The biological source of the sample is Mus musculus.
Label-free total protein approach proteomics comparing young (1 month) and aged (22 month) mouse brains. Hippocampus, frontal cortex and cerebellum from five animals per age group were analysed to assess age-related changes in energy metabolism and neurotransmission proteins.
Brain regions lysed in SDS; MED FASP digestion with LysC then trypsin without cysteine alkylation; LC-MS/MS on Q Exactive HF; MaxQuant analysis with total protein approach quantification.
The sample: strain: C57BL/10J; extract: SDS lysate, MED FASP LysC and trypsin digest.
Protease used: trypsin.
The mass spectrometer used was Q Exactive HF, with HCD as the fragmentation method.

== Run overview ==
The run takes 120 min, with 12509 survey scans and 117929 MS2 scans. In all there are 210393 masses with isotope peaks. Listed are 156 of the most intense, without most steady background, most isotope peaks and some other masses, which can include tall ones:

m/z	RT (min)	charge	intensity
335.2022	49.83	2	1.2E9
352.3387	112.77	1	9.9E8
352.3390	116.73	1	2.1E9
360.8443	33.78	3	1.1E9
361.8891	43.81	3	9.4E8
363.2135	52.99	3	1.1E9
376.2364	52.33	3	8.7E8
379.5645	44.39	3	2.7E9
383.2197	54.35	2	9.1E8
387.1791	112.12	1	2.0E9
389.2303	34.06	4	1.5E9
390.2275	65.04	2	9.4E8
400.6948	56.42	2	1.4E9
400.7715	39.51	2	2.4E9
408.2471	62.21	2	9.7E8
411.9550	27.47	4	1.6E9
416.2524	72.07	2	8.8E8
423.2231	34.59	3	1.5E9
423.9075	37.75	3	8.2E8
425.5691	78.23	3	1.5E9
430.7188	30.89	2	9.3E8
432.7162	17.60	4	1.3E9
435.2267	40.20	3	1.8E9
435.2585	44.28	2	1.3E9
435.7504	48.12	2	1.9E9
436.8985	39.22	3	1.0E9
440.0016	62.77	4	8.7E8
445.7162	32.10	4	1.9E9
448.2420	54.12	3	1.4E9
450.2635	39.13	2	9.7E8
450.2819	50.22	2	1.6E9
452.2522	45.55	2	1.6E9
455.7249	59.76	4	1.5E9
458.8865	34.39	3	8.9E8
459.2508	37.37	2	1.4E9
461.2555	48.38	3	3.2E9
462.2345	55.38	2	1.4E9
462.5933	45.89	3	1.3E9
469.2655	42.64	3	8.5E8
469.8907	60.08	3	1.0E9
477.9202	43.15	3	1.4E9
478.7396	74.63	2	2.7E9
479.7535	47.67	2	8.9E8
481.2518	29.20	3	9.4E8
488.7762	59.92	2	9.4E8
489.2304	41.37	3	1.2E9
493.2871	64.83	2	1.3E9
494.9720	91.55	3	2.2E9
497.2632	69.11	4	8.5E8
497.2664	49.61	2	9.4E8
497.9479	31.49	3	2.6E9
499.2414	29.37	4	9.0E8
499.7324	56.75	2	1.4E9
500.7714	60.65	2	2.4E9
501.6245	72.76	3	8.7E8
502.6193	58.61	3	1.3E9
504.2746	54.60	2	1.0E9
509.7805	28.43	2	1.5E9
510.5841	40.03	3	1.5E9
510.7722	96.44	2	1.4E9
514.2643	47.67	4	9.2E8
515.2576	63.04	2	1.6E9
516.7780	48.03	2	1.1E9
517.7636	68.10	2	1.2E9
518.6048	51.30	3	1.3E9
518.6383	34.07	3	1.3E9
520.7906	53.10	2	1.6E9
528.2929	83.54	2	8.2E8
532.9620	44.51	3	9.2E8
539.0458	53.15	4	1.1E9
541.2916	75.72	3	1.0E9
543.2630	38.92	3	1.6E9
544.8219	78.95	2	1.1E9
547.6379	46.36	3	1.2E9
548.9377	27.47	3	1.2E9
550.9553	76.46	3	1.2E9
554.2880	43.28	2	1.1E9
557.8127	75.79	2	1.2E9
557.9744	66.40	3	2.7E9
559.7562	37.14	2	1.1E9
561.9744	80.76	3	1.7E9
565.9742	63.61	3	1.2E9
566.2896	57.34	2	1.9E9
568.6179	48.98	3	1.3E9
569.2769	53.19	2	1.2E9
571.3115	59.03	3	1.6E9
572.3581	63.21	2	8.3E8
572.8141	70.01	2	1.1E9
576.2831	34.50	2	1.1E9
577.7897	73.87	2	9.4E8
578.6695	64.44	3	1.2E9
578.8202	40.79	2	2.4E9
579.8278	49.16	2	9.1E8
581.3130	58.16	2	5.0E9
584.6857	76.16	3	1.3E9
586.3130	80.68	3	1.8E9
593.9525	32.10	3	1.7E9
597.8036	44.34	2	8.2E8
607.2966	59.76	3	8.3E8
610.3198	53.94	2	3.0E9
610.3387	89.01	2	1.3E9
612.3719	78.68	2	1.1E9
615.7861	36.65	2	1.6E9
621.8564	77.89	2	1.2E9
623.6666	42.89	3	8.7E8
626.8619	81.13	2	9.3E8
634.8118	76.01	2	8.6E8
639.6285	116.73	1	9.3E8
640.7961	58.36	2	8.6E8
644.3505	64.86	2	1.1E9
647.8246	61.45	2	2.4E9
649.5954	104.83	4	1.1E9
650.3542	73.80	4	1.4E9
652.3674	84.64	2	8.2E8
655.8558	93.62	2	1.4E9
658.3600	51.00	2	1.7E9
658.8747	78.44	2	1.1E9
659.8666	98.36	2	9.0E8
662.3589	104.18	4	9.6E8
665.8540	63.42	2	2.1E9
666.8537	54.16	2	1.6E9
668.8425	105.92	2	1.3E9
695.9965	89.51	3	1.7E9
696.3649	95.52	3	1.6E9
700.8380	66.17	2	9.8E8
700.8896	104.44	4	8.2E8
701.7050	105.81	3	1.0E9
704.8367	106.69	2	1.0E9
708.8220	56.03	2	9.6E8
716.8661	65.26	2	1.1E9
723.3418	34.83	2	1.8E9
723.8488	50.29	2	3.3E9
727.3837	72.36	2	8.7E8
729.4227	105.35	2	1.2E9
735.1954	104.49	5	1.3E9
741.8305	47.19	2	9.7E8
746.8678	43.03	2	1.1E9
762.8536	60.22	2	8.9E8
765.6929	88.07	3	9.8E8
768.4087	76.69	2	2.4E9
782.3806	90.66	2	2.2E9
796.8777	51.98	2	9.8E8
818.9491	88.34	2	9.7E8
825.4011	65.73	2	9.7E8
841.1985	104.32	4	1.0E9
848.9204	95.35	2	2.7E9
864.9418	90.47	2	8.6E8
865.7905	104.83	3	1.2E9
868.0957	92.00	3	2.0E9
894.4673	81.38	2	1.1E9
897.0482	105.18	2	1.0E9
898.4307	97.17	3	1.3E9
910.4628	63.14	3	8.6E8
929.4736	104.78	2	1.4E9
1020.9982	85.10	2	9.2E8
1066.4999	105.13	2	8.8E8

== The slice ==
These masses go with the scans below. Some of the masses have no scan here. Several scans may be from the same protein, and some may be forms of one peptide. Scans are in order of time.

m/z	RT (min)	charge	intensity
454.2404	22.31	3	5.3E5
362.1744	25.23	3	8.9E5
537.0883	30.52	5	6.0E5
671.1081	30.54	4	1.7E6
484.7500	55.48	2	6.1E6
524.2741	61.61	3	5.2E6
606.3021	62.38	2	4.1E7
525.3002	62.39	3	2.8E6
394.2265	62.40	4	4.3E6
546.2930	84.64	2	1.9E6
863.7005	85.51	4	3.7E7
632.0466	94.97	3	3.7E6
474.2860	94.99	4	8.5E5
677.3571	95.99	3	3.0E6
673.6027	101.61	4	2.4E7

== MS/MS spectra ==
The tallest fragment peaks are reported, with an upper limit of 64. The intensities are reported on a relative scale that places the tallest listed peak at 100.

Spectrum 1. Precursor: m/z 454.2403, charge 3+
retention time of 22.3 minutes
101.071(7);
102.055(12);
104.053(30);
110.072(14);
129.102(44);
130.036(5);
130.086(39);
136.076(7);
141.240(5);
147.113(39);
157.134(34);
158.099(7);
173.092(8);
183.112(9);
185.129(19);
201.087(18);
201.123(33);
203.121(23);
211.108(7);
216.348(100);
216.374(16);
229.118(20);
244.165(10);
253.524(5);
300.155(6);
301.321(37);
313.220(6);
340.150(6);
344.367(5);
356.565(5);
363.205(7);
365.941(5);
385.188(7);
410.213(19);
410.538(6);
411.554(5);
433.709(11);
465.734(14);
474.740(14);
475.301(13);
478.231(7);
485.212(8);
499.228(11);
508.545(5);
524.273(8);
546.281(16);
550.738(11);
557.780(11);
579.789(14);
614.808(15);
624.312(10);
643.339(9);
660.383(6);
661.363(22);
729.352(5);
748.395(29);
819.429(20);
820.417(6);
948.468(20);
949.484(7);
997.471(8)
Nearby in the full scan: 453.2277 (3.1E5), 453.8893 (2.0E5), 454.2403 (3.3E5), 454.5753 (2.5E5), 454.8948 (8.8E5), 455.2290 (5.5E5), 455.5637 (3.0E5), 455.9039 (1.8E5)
What it could be:
* LAEVEASGETRAK (99%)
Assigned peaks:
147.113: y1
475.301: y4
661.363: y6
748.395: y7
819.429: y8
410.213: y8(2+)
948.468: y9
474.740: y9(2+)
524.273: y10(2+)
624.312: y12(2+)
185.129: b2
129.102: y1-H2O
130.086: y1-NH3
201.123: y2-NH3
465.734: y9-H2O(2+)
579.789: y11-H2O(2+)
157.134: a2
300.155: int. AEV
102.055: imm. E

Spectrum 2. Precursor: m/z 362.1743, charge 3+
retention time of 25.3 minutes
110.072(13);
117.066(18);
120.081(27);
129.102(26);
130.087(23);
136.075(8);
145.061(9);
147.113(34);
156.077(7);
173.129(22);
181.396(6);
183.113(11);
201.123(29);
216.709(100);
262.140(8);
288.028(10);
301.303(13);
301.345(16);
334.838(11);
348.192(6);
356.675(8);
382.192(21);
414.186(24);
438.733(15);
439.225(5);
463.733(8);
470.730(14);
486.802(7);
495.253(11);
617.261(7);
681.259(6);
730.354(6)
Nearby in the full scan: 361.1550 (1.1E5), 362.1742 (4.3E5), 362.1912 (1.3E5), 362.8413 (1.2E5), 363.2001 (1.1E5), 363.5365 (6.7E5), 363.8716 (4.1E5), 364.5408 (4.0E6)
What it could be:
* GSIDRM[Oxidation]FDK (99%)
Assigned peaks:
147.113: y1
262.140: y2
356.675: y5(2+)
414.186: y6(2+)
470.730: y7(2+)
145.061: b2
129.102: y1-H2O
130.087: y1-NH3
382.192: y6-CH4SO(2+)
438.733: y7-CH4SO(2+)
117.066: a2
120.081: imm. F

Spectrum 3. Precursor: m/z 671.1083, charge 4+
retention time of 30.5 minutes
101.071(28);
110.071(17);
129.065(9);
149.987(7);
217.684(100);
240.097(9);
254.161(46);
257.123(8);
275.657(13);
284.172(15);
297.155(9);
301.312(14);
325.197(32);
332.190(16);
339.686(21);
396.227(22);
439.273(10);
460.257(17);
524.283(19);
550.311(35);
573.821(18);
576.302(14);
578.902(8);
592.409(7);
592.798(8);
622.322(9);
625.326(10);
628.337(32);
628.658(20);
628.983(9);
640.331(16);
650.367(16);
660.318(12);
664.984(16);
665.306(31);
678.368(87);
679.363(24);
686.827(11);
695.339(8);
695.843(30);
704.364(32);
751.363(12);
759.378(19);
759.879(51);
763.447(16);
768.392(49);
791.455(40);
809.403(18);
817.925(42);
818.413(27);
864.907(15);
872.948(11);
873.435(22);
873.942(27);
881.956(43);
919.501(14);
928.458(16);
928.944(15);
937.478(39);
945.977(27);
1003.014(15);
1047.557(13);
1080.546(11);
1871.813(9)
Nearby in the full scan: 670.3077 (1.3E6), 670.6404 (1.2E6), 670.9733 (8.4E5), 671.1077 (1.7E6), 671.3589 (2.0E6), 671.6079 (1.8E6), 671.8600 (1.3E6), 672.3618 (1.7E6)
What it could be:
* RPAPQQIQQVQQQAVQNRNHNAK (99%)
Assigned peaks:
332.190: y3
1080.546: y9
576.302: y10(2+)
640.331: y11(2+)
704.364: y12(2+)
768.392: y13(2+)
817.925: y14(2+)
881.956: y15(2+)
945.977: y16(2+)
254.161: b2
325.197: b3
550.311: b5
275.657: b5(2+)
678.368: b6
339.686: b6(2+)
791.455: b7
396.227: b7(2+)
919.501: b8
460.257: b8(2+)
1047.557: b9
524.283: b9(2+)
573.821: b10(2+)
695.843: y12-NH3(2+)
759.879: y13-NH3(2+)
809.403: y14-NH3(2+)
873.435: y15-NH3(2+)
937.478: y16-NH3(2+)
650.367: a6
257.123: int. QQ
297.155: int. APQ
101.071: imm. Q
110.071: imm. H
873.942: y15-NH3(2+)+i

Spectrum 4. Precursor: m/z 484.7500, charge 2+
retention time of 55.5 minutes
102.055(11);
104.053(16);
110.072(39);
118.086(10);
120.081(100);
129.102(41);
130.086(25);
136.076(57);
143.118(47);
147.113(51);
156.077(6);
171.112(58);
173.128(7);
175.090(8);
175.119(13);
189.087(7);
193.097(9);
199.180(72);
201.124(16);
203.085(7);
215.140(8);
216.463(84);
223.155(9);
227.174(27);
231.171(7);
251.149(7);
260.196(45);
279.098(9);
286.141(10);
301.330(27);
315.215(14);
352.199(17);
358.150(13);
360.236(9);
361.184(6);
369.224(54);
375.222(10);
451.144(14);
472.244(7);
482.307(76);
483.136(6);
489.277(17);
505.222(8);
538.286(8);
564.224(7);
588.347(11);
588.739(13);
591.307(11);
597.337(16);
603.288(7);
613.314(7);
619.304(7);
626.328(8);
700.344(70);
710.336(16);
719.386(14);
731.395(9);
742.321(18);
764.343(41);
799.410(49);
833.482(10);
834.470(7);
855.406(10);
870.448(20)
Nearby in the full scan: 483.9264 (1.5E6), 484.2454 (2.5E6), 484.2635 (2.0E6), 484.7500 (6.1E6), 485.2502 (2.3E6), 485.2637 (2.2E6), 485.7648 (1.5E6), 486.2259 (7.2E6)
What it could be: no reliable match
Seems to contain ions of: FGYHIIMVEGRK/3 at m/z 483.93, with y1 147.113, y3 360.236, y4 489.277, b4 505.222, y5 588.347, y6 719.386

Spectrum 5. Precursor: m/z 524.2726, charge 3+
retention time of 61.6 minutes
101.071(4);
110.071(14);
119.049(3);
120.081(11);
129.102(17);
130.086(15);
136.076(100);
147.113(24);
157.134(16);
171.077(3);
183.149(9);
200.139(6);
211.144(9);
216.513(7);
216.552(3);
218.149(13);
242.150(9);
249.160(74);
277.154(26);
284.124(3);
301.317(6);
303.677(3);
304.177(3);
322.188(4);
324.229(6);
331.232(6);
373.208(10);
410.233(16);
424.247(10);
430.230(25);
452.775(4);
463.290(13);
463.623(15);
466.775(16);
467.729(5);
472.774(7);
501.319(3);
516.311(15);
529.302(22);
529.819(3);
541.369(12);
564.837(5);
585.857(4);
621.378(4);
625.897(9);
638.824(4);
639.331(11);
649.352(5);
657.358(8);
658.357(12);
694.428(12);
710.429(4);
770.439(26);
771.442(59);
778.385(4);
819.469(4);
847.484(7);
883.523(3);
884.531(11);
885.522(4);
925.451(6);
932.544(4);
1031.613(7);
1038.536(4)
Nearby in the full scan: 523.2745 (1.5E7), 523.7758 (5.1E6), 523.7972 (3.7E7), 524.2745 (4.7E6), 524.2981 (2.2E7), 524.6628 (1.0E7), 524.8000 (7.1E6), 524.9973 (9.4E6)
What it could be:
* YLQQIFESQRMK (99%)
Assigned peaks:
147.113: y1
778.385: y6
925.451: y7
1038.536: y8
277.154: b2
129.102: y1-H2O
130.086: y1-NH3
638.824: b10-NH3(2+)
249.160: a2
101.071: imm. Q
120.081: imm. F
136.076: imm. Y
Another precursor seems to contribute: ALHQRVNIVPILAK/3 at m/z 524.66, with y2 218.149, b3 322.188, y3 331.232, y5 541.369, b8 932.544, b9 1031.613

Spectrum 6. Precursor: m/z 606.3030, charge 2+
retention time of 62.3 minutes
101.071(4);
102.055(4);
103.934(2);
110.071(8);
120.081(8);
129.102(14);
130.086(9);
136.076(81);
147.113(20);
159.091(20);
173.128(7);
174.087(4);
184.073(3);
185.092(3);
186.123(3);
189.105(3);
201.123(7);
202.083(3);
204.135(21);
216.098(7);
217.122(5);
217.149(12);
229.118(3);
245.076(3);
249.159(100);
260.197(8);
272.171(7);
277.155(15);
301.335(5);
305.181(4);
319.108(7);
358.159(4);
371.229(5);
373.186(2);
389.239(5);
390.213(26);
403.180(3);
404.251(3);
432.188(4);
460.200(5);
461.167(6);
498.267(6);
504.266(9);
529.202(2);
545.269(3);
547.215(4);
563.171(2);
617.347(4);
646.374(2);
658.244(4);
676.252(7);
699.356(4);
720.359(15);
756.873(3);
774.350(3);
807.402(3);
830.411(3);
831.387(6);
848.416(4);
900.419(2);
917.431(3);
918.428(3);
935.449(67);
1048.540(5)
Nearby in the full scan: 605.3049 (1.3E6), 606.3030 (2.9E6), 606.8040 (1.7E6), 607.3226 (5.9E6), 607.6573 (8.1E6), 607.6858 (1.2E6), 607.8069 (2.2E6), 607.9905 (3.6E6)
What it could be:
* YISQCIDEIK (99%)
Assigned peaks:
147.113: y1
260.197: y2
389.239: y3
504.266: y4
617.347: y5
720.359: y6
848.416: y7
935.449: y8
1048.540: y9
277.155: b2
129.102: y1-H2O
130.086: y1-NH3
371.229: y3-H2O
830.411: y7-H2O
831.387: y7-NH3
917.431: y8-H2O
918.428: y8-NH3
249.159: a2
173.128: int. IS-CO
201.123: int. IS
216.098: int. SQ
229.118: int. ID
245.076: int. DE
319.108: int. SQC
358.159: int. IDE
432.188: int. ISQC
461.167: int. CIDE
101.071: imm. Q
102.055: imm. E
136.076: imm. Y

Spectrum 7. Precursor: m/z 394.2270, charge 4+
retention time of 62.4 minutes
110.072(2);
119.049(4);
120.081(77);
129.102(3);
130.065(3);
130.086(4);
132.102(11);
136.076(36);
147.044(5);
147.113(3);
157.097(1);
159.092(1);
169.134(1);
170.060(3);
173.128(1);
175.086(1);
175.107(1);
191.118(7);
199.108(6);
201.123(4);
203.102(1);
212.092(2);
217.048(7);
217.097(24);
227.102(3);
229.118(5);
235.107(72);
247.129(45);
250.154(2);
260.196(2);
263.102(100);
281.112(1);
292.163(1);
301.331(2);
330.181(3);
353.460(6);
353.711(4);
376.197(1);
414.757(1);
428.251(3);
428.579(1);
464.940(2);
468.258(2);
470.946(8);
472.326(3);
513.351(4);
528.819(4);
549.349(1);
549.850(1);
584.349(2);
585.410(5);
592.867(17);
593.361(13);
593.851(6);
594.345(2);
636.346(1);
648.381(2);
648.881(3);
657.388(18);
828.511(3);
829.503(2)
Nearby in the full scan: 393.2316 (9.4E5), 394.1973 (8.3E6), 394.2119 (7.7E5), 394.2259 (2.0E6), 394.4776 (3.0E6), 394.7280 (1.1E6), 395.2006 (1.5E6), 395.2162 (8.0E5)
What it could be:
* YPESLRPAFPRLK (99%)
Assigned peaks:
147.113: y1
260.196: y2
513.351: y4
828.511: y7
414.757: y7(2+)
549.349: y9(2+)
592.867: y10(2+)
657.388: y11(2+)
470.946: y12(3+)
353.460: y12(4+)
129.102: y1-H2O
130.086: y1-NH3
584.349: y10-NH3(2+)
648.381: y11-H2O(2+)
648.881: y11-NH3(2+)
120.081: imm. F
136.076: imm. Y
353.711: y12(4+)+i
549.850: y9(2+)+i

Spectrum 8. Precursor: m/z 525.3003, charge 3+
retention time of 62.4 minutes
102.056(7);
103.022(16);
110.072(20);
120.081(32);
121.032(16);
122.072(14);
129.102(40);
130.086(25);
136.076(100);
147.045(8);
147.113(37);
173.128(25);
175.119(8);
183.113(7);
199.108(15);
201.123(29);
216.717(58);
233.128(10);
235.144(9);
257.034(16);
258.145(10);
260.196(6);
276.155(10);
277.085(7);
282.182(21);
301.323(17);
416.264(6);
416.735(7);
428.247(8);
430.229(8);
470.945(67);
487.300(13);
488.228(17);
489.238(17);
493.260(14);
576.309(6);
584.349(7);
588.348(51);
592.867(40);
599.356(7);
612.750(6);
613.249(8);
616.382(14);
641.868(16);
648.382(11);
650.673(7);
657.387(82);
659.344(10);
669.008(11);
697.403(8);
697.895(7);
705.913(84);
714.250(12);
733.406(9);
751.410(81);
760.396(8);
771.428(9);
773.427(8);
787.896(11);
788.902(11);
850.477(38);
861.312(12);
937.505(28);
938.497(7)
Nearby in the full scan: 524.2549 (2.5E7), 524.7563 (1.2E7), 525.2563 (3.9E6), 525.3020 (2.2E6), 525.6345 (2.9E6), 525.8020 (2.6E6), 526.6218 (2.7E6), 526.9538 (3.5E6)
The same neutral mass as scan 7, in a different charge state and at about the same time. Recurring here: scan 7's y1, y2, y10(2+), y11(2+) and y12(3+).
What it could be:
* YPESLRPAFPRLK (90%)
Assigned peaks:
147.113: y1
260.196: y2
592.867: y10(2+)
657.387: y11(2+)
705.913: y12(2+)
470.945: y12(3+)
129.102: y1-H2O
130.086: y1-NH3
584.349: y10-NH3(2+)
648.382: y11-H2O(2+)
697.403: y12-NH3(2+)
233.128: a2
102.056: imm. E
120.081: imm. F
136.076: imm. Y
Another precursor seems to contribute: LSVYTALQR/2 at m/z 525.80, with y1 175.119, b2 201.123, y3 416.264, y4 487.300, y5 588.348, y6 751.410, y7 850.477, y8 937.505

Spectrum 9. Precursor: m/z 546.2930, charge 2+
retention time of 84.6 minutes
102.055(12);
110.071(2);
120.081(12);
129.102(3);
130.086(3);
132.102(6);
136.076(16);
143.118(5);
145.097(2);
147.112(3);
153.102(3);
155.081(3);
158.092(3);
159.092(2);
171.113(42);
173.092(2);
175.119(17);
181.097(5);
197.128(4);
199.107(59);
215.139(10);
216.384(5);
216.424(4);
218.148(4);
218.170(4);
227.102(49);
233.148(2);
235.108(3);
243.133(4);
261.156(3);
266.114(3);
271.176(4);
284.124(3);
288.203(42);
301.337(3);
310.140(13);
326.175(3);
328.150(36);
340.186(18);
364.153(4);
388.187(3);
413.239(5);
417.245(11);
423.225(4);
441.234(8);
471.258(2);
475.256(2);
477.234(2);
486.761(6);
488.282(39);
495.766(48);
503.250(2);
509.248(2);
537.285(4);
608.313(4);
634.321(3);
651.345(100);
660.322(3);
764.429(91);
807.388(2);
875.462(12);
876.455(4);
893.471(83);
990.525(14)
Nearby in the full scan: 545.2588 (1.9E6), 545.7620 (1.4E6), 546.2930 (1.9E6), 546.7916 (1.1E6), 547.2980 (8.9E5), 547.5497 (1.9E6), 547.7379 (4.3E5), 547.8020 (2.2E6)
What it could be: no peptide assigned

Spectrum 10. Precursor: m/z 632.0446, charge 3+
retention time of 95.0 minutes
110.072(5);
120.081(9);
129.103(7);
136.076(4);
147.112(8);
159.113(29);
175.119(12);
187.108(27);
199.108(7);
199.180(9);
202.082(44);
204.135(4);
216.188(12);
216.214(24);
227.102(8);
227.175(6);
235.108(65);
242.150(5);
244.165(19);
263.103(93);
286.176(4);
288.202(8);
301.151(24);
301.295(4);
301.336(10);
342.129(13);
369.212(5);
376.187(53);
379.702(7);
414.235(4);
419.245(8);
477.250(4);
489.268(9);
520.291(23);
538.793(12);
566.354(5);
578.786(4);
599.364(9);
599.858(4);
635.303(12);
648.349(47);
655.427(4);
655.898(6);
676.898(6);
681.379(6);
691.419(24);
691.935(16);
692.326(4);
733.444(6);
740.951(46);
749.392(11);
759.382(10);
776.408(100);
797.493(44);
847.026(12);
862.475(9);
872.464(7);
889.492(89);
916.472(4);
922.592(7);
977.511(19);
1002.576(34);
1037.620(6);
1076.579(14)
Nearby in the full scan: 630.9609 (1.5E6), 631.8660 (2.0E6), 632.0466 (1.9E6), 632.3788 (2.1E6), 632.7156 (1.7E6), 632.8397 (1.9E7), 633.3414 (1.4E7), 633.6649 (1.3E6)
What it could be:
* SNVIVALARDSLALARPK (99%)
Assigned peaks:
147.112: y1
244.165: y2
655.427: y6
599.364: y11(2+)
655.898: y12(2+)
691.419: y13(2+)
740.951: y14(2+)
797.493: y15(2+)
847.026: y16(2+)
202.082: b2
301.151: b3
414.235: b4
520.291: b10(2+)
129.103: y1-H2O
Another precursor seems to contribute: DFLLQQTMLR/2 at m/z 632.84, with y1 175.119, b2 263.103, y2 288.202, b3 376.187, y3 419.245, b4 489.268, y5 648.349, y6 776.408, y7 889.492, y8 1002.576

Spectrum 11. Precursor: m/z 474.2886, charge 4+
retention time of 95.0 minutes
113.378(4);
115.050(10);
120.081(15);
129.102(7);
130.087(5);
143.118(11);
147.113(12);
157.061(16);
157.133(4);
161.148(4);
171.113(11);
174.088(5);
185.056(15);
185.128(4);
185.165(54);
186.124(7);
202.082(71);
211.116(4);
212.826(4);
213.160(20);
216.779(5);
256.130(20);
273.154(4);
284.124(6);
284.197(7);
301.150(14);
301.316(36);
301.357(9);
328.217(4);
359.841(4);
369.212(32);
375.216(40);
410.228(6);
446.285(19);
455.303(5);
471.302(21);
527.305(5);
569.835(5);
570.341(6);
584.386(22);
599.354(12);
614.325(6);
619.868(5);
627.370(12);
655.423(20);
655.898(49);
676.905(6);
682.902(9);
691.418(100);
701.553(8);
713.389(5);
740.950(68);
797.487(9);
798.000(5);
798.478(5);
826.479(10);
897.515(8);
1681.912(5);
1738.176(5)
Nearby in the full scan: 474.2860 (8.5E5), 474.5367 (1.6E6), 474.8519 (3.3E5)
The same neutral mass as scan 10, in a different charge state and at about the same time. The peaks in common include scan 10's b3, y1, y6, y11(2+), y12(2+), y13(2+), y14(2+) and y15(2+).
What it could be:
* SNVIVALARDSLALARPK (99%)
Assigned peaks:
147.113: y1
471.302: y4
584.386: y5
655.423: y6
328.217: y6(2+)
599.354: y11(2+)
655.898: y12(2+)
691.418: y13(2+)
740.950: y14(2+)
797.487: y15(2+)
202.082: b2
301.150: b3
129.102: y1-H2O
130.087: y1-NH3
682.902: y13-NH3(2+)
185.056: b2-NH3
284.124: b3-NH3
174.088: a2
273.154: a3
143.118: int. VA-CO
157.133: int. AL-CO
171.113: int. VA
185.128: int. AL
185.165: int. VI-CO
213.160: int. VI
284.197: int. IVA

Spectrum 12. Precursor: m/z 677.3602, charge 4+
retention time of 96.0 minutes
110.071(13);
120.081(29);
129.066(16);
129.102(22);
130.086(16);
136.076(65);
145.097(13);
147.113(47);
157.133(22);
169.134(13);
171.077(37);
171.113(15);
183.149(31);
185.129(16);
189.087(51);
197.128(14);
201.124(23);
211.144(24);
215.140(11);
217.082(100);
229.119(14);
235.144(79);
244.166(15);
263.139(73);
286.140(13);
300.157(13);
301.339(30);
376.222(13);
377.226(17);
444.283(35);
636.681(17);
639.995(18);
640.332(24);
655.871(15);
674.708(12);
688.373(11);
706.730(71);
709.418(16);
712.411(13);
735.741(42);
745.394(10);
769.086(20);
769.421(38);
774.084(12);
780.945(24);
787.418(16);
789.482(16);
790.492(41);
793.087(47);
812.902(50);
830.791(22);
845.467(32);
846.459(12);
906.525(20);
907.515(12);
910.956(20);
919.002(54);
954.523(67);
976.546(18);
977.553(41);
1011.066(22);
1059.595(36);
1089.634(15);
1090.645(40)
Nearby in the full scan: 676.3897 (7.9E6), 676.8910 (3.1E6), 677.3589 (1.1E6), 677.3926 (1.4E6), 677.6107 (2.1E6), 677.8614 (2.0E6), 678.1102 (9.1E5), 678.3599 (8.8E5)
What it could be:
* TDLGDSPLAFEHILTRGSSPPAPSLK (99%)
Assigned peaks:
147.113: y1
444.283: y4
709.418: y7
655.871: y13(2+)
712.411: y14(2+)
780.945: y15(2+)
845.467: y16(2+)
919.002: y17(2+)
954.523: y18(2+)
636.681: y18(3+)
1011.066: y19(2+)
1059.595: y20(2+)
706.730: y20(3+)
735.741: y21(3+)
774.084: y22(3+)
793.087: y23(3+)
830.791: y24(3+)
217.082: b2
129.102: y1-H2O
130.086: y1-NH3
189.087: a2
157.133: int. LA-CO
171.113: int. LG
183.149: int. PL-CO
185.129: int. LA
197.128: int. LT-H2O
201.124: int. SL
211.144: int. PL
215.140: int. LT
229.119: int. DL
286.140: int. DLG
110.071: imm. H
120.081: imm. F

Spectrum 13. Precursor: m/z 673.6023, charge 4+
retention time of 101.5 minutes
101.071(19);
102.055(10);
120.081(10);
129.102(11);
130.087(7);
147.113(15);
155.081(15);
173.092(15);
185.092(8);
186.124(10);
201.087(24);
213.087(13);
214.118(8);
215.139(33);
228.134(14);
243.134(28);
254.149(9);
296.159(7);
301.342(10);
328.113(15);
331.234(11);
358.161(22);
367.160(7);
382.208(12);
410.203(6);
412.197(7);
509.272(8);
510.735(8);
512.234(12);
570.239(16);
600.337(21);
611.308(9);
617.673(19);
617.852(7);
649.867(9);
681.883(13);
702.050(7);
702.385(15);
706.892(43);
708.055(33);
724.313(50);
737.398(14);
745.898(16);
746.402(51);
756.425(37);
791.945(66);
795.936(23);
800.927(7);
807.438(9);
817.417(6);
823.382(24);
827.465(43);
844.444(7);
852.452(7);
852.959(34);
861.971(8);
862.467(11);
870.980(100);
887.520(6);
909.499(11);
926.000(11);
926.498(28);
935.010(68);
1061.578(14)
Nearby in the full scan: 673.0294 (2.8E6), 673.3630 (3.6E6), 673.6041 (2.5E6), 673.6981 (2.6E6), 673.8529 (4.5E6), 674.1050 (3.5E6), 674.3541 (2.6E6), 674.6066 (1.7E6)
What it could be:
* LEDPDPGVQSAAVNVICELARRNPK (99%)
Assigned peaks:
147.113: y1
600.337: y10(2+)
649.867: y11(2+)
706.892: y12(2+)
756.425: y13(2+)
791.945: y14(2+)
827.465: y15(2+)
870.980: y16(2+)
935.010: y17(2+)
1061.578: y20(2+)
708.055: y20(3+)
746.402: y21(3+)
243.134: b2
358.161: b3
570.239: b5
724.313: b7
823.382: b8
129.102: y1-H2O
130.087: y1-NH3
861.971: y16-H2O(2+)
862.467: y16-NH3(2+)
926.000: y17-H2O(2+)
926.498: y17-NH3(2+)
215.139: a2
155.081: int. PG
185.092: int. DP-CO
186.124: int. VN-CO
213.087: int. DP
214.118: int. VN
228.134: int. VQ
254.149: int. PGV
328.113: int. DPD
367.160: int. PDPG
382.208: int. PGVQ
101.071: imm. Q
102.055: imm. E

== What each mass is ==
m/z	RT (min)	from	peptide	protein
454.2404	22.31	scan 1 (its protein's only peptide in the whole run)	LAEVEASGETRAK	Crocc2 (rests on one peptide)
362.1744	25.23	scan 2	GSIDRM[Oxidation]FDK	Ap3d1
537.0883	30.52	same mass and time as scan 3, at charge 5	RPAPQQIQQVQQQAVQNRNHNAK	Smarcd1
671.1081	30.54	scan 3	RPAPQQIQQVQQQAVQNRNHNAK	Smarcd1
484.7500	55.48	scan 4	unlabelled	-
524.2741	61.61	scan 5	YLQQIFESQRMK	Smarcd1
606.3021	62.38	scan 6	YISQCIDEIK	Ap3d1
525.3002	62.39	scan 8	YPESLRPAFPRLK	Ap3d1
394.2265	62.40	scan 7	YPESLRPAFPRLK	Ap3d1
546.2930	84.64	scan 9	unlabelled	-
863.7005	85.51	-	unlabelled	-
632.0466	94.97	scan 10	SNVIVALARDSLALARPK	Sorl1
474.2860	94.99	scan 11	SNVIVALARDSLALARPK	Sorl1
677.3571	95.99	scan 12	TDLGDSPLAFEHILTRGSSPPAPSLK	Sorl1
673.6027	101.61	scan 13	LEDPDPGVQSAAVNVICELARRNPK	Ap3d1

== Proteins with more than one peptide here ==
- Scans 2, 6, 7, 8 and 13: 4 peptides of AP-3 complex subunit delta-1 (Ap3d1, O54774). These scans cover residues 8-16, 35-44, 177-189 and 192-216 of its 1199 residues.
- Scans 3 and 5: 2 peptides of SWI/SNF-related matrix-associated actin-dependent regulator of chromatin subfamily D member 1 (Smarcd1, Q61466). These scans cover residues 102-124 and 342-353 of its 515 residues.
- Scans 10, 11 and 12: 2 peptides of Sortilin-related receptor (Sorl1, O88307). These scans cover residues 114-131 and 1825-1850 of its 2215 residues.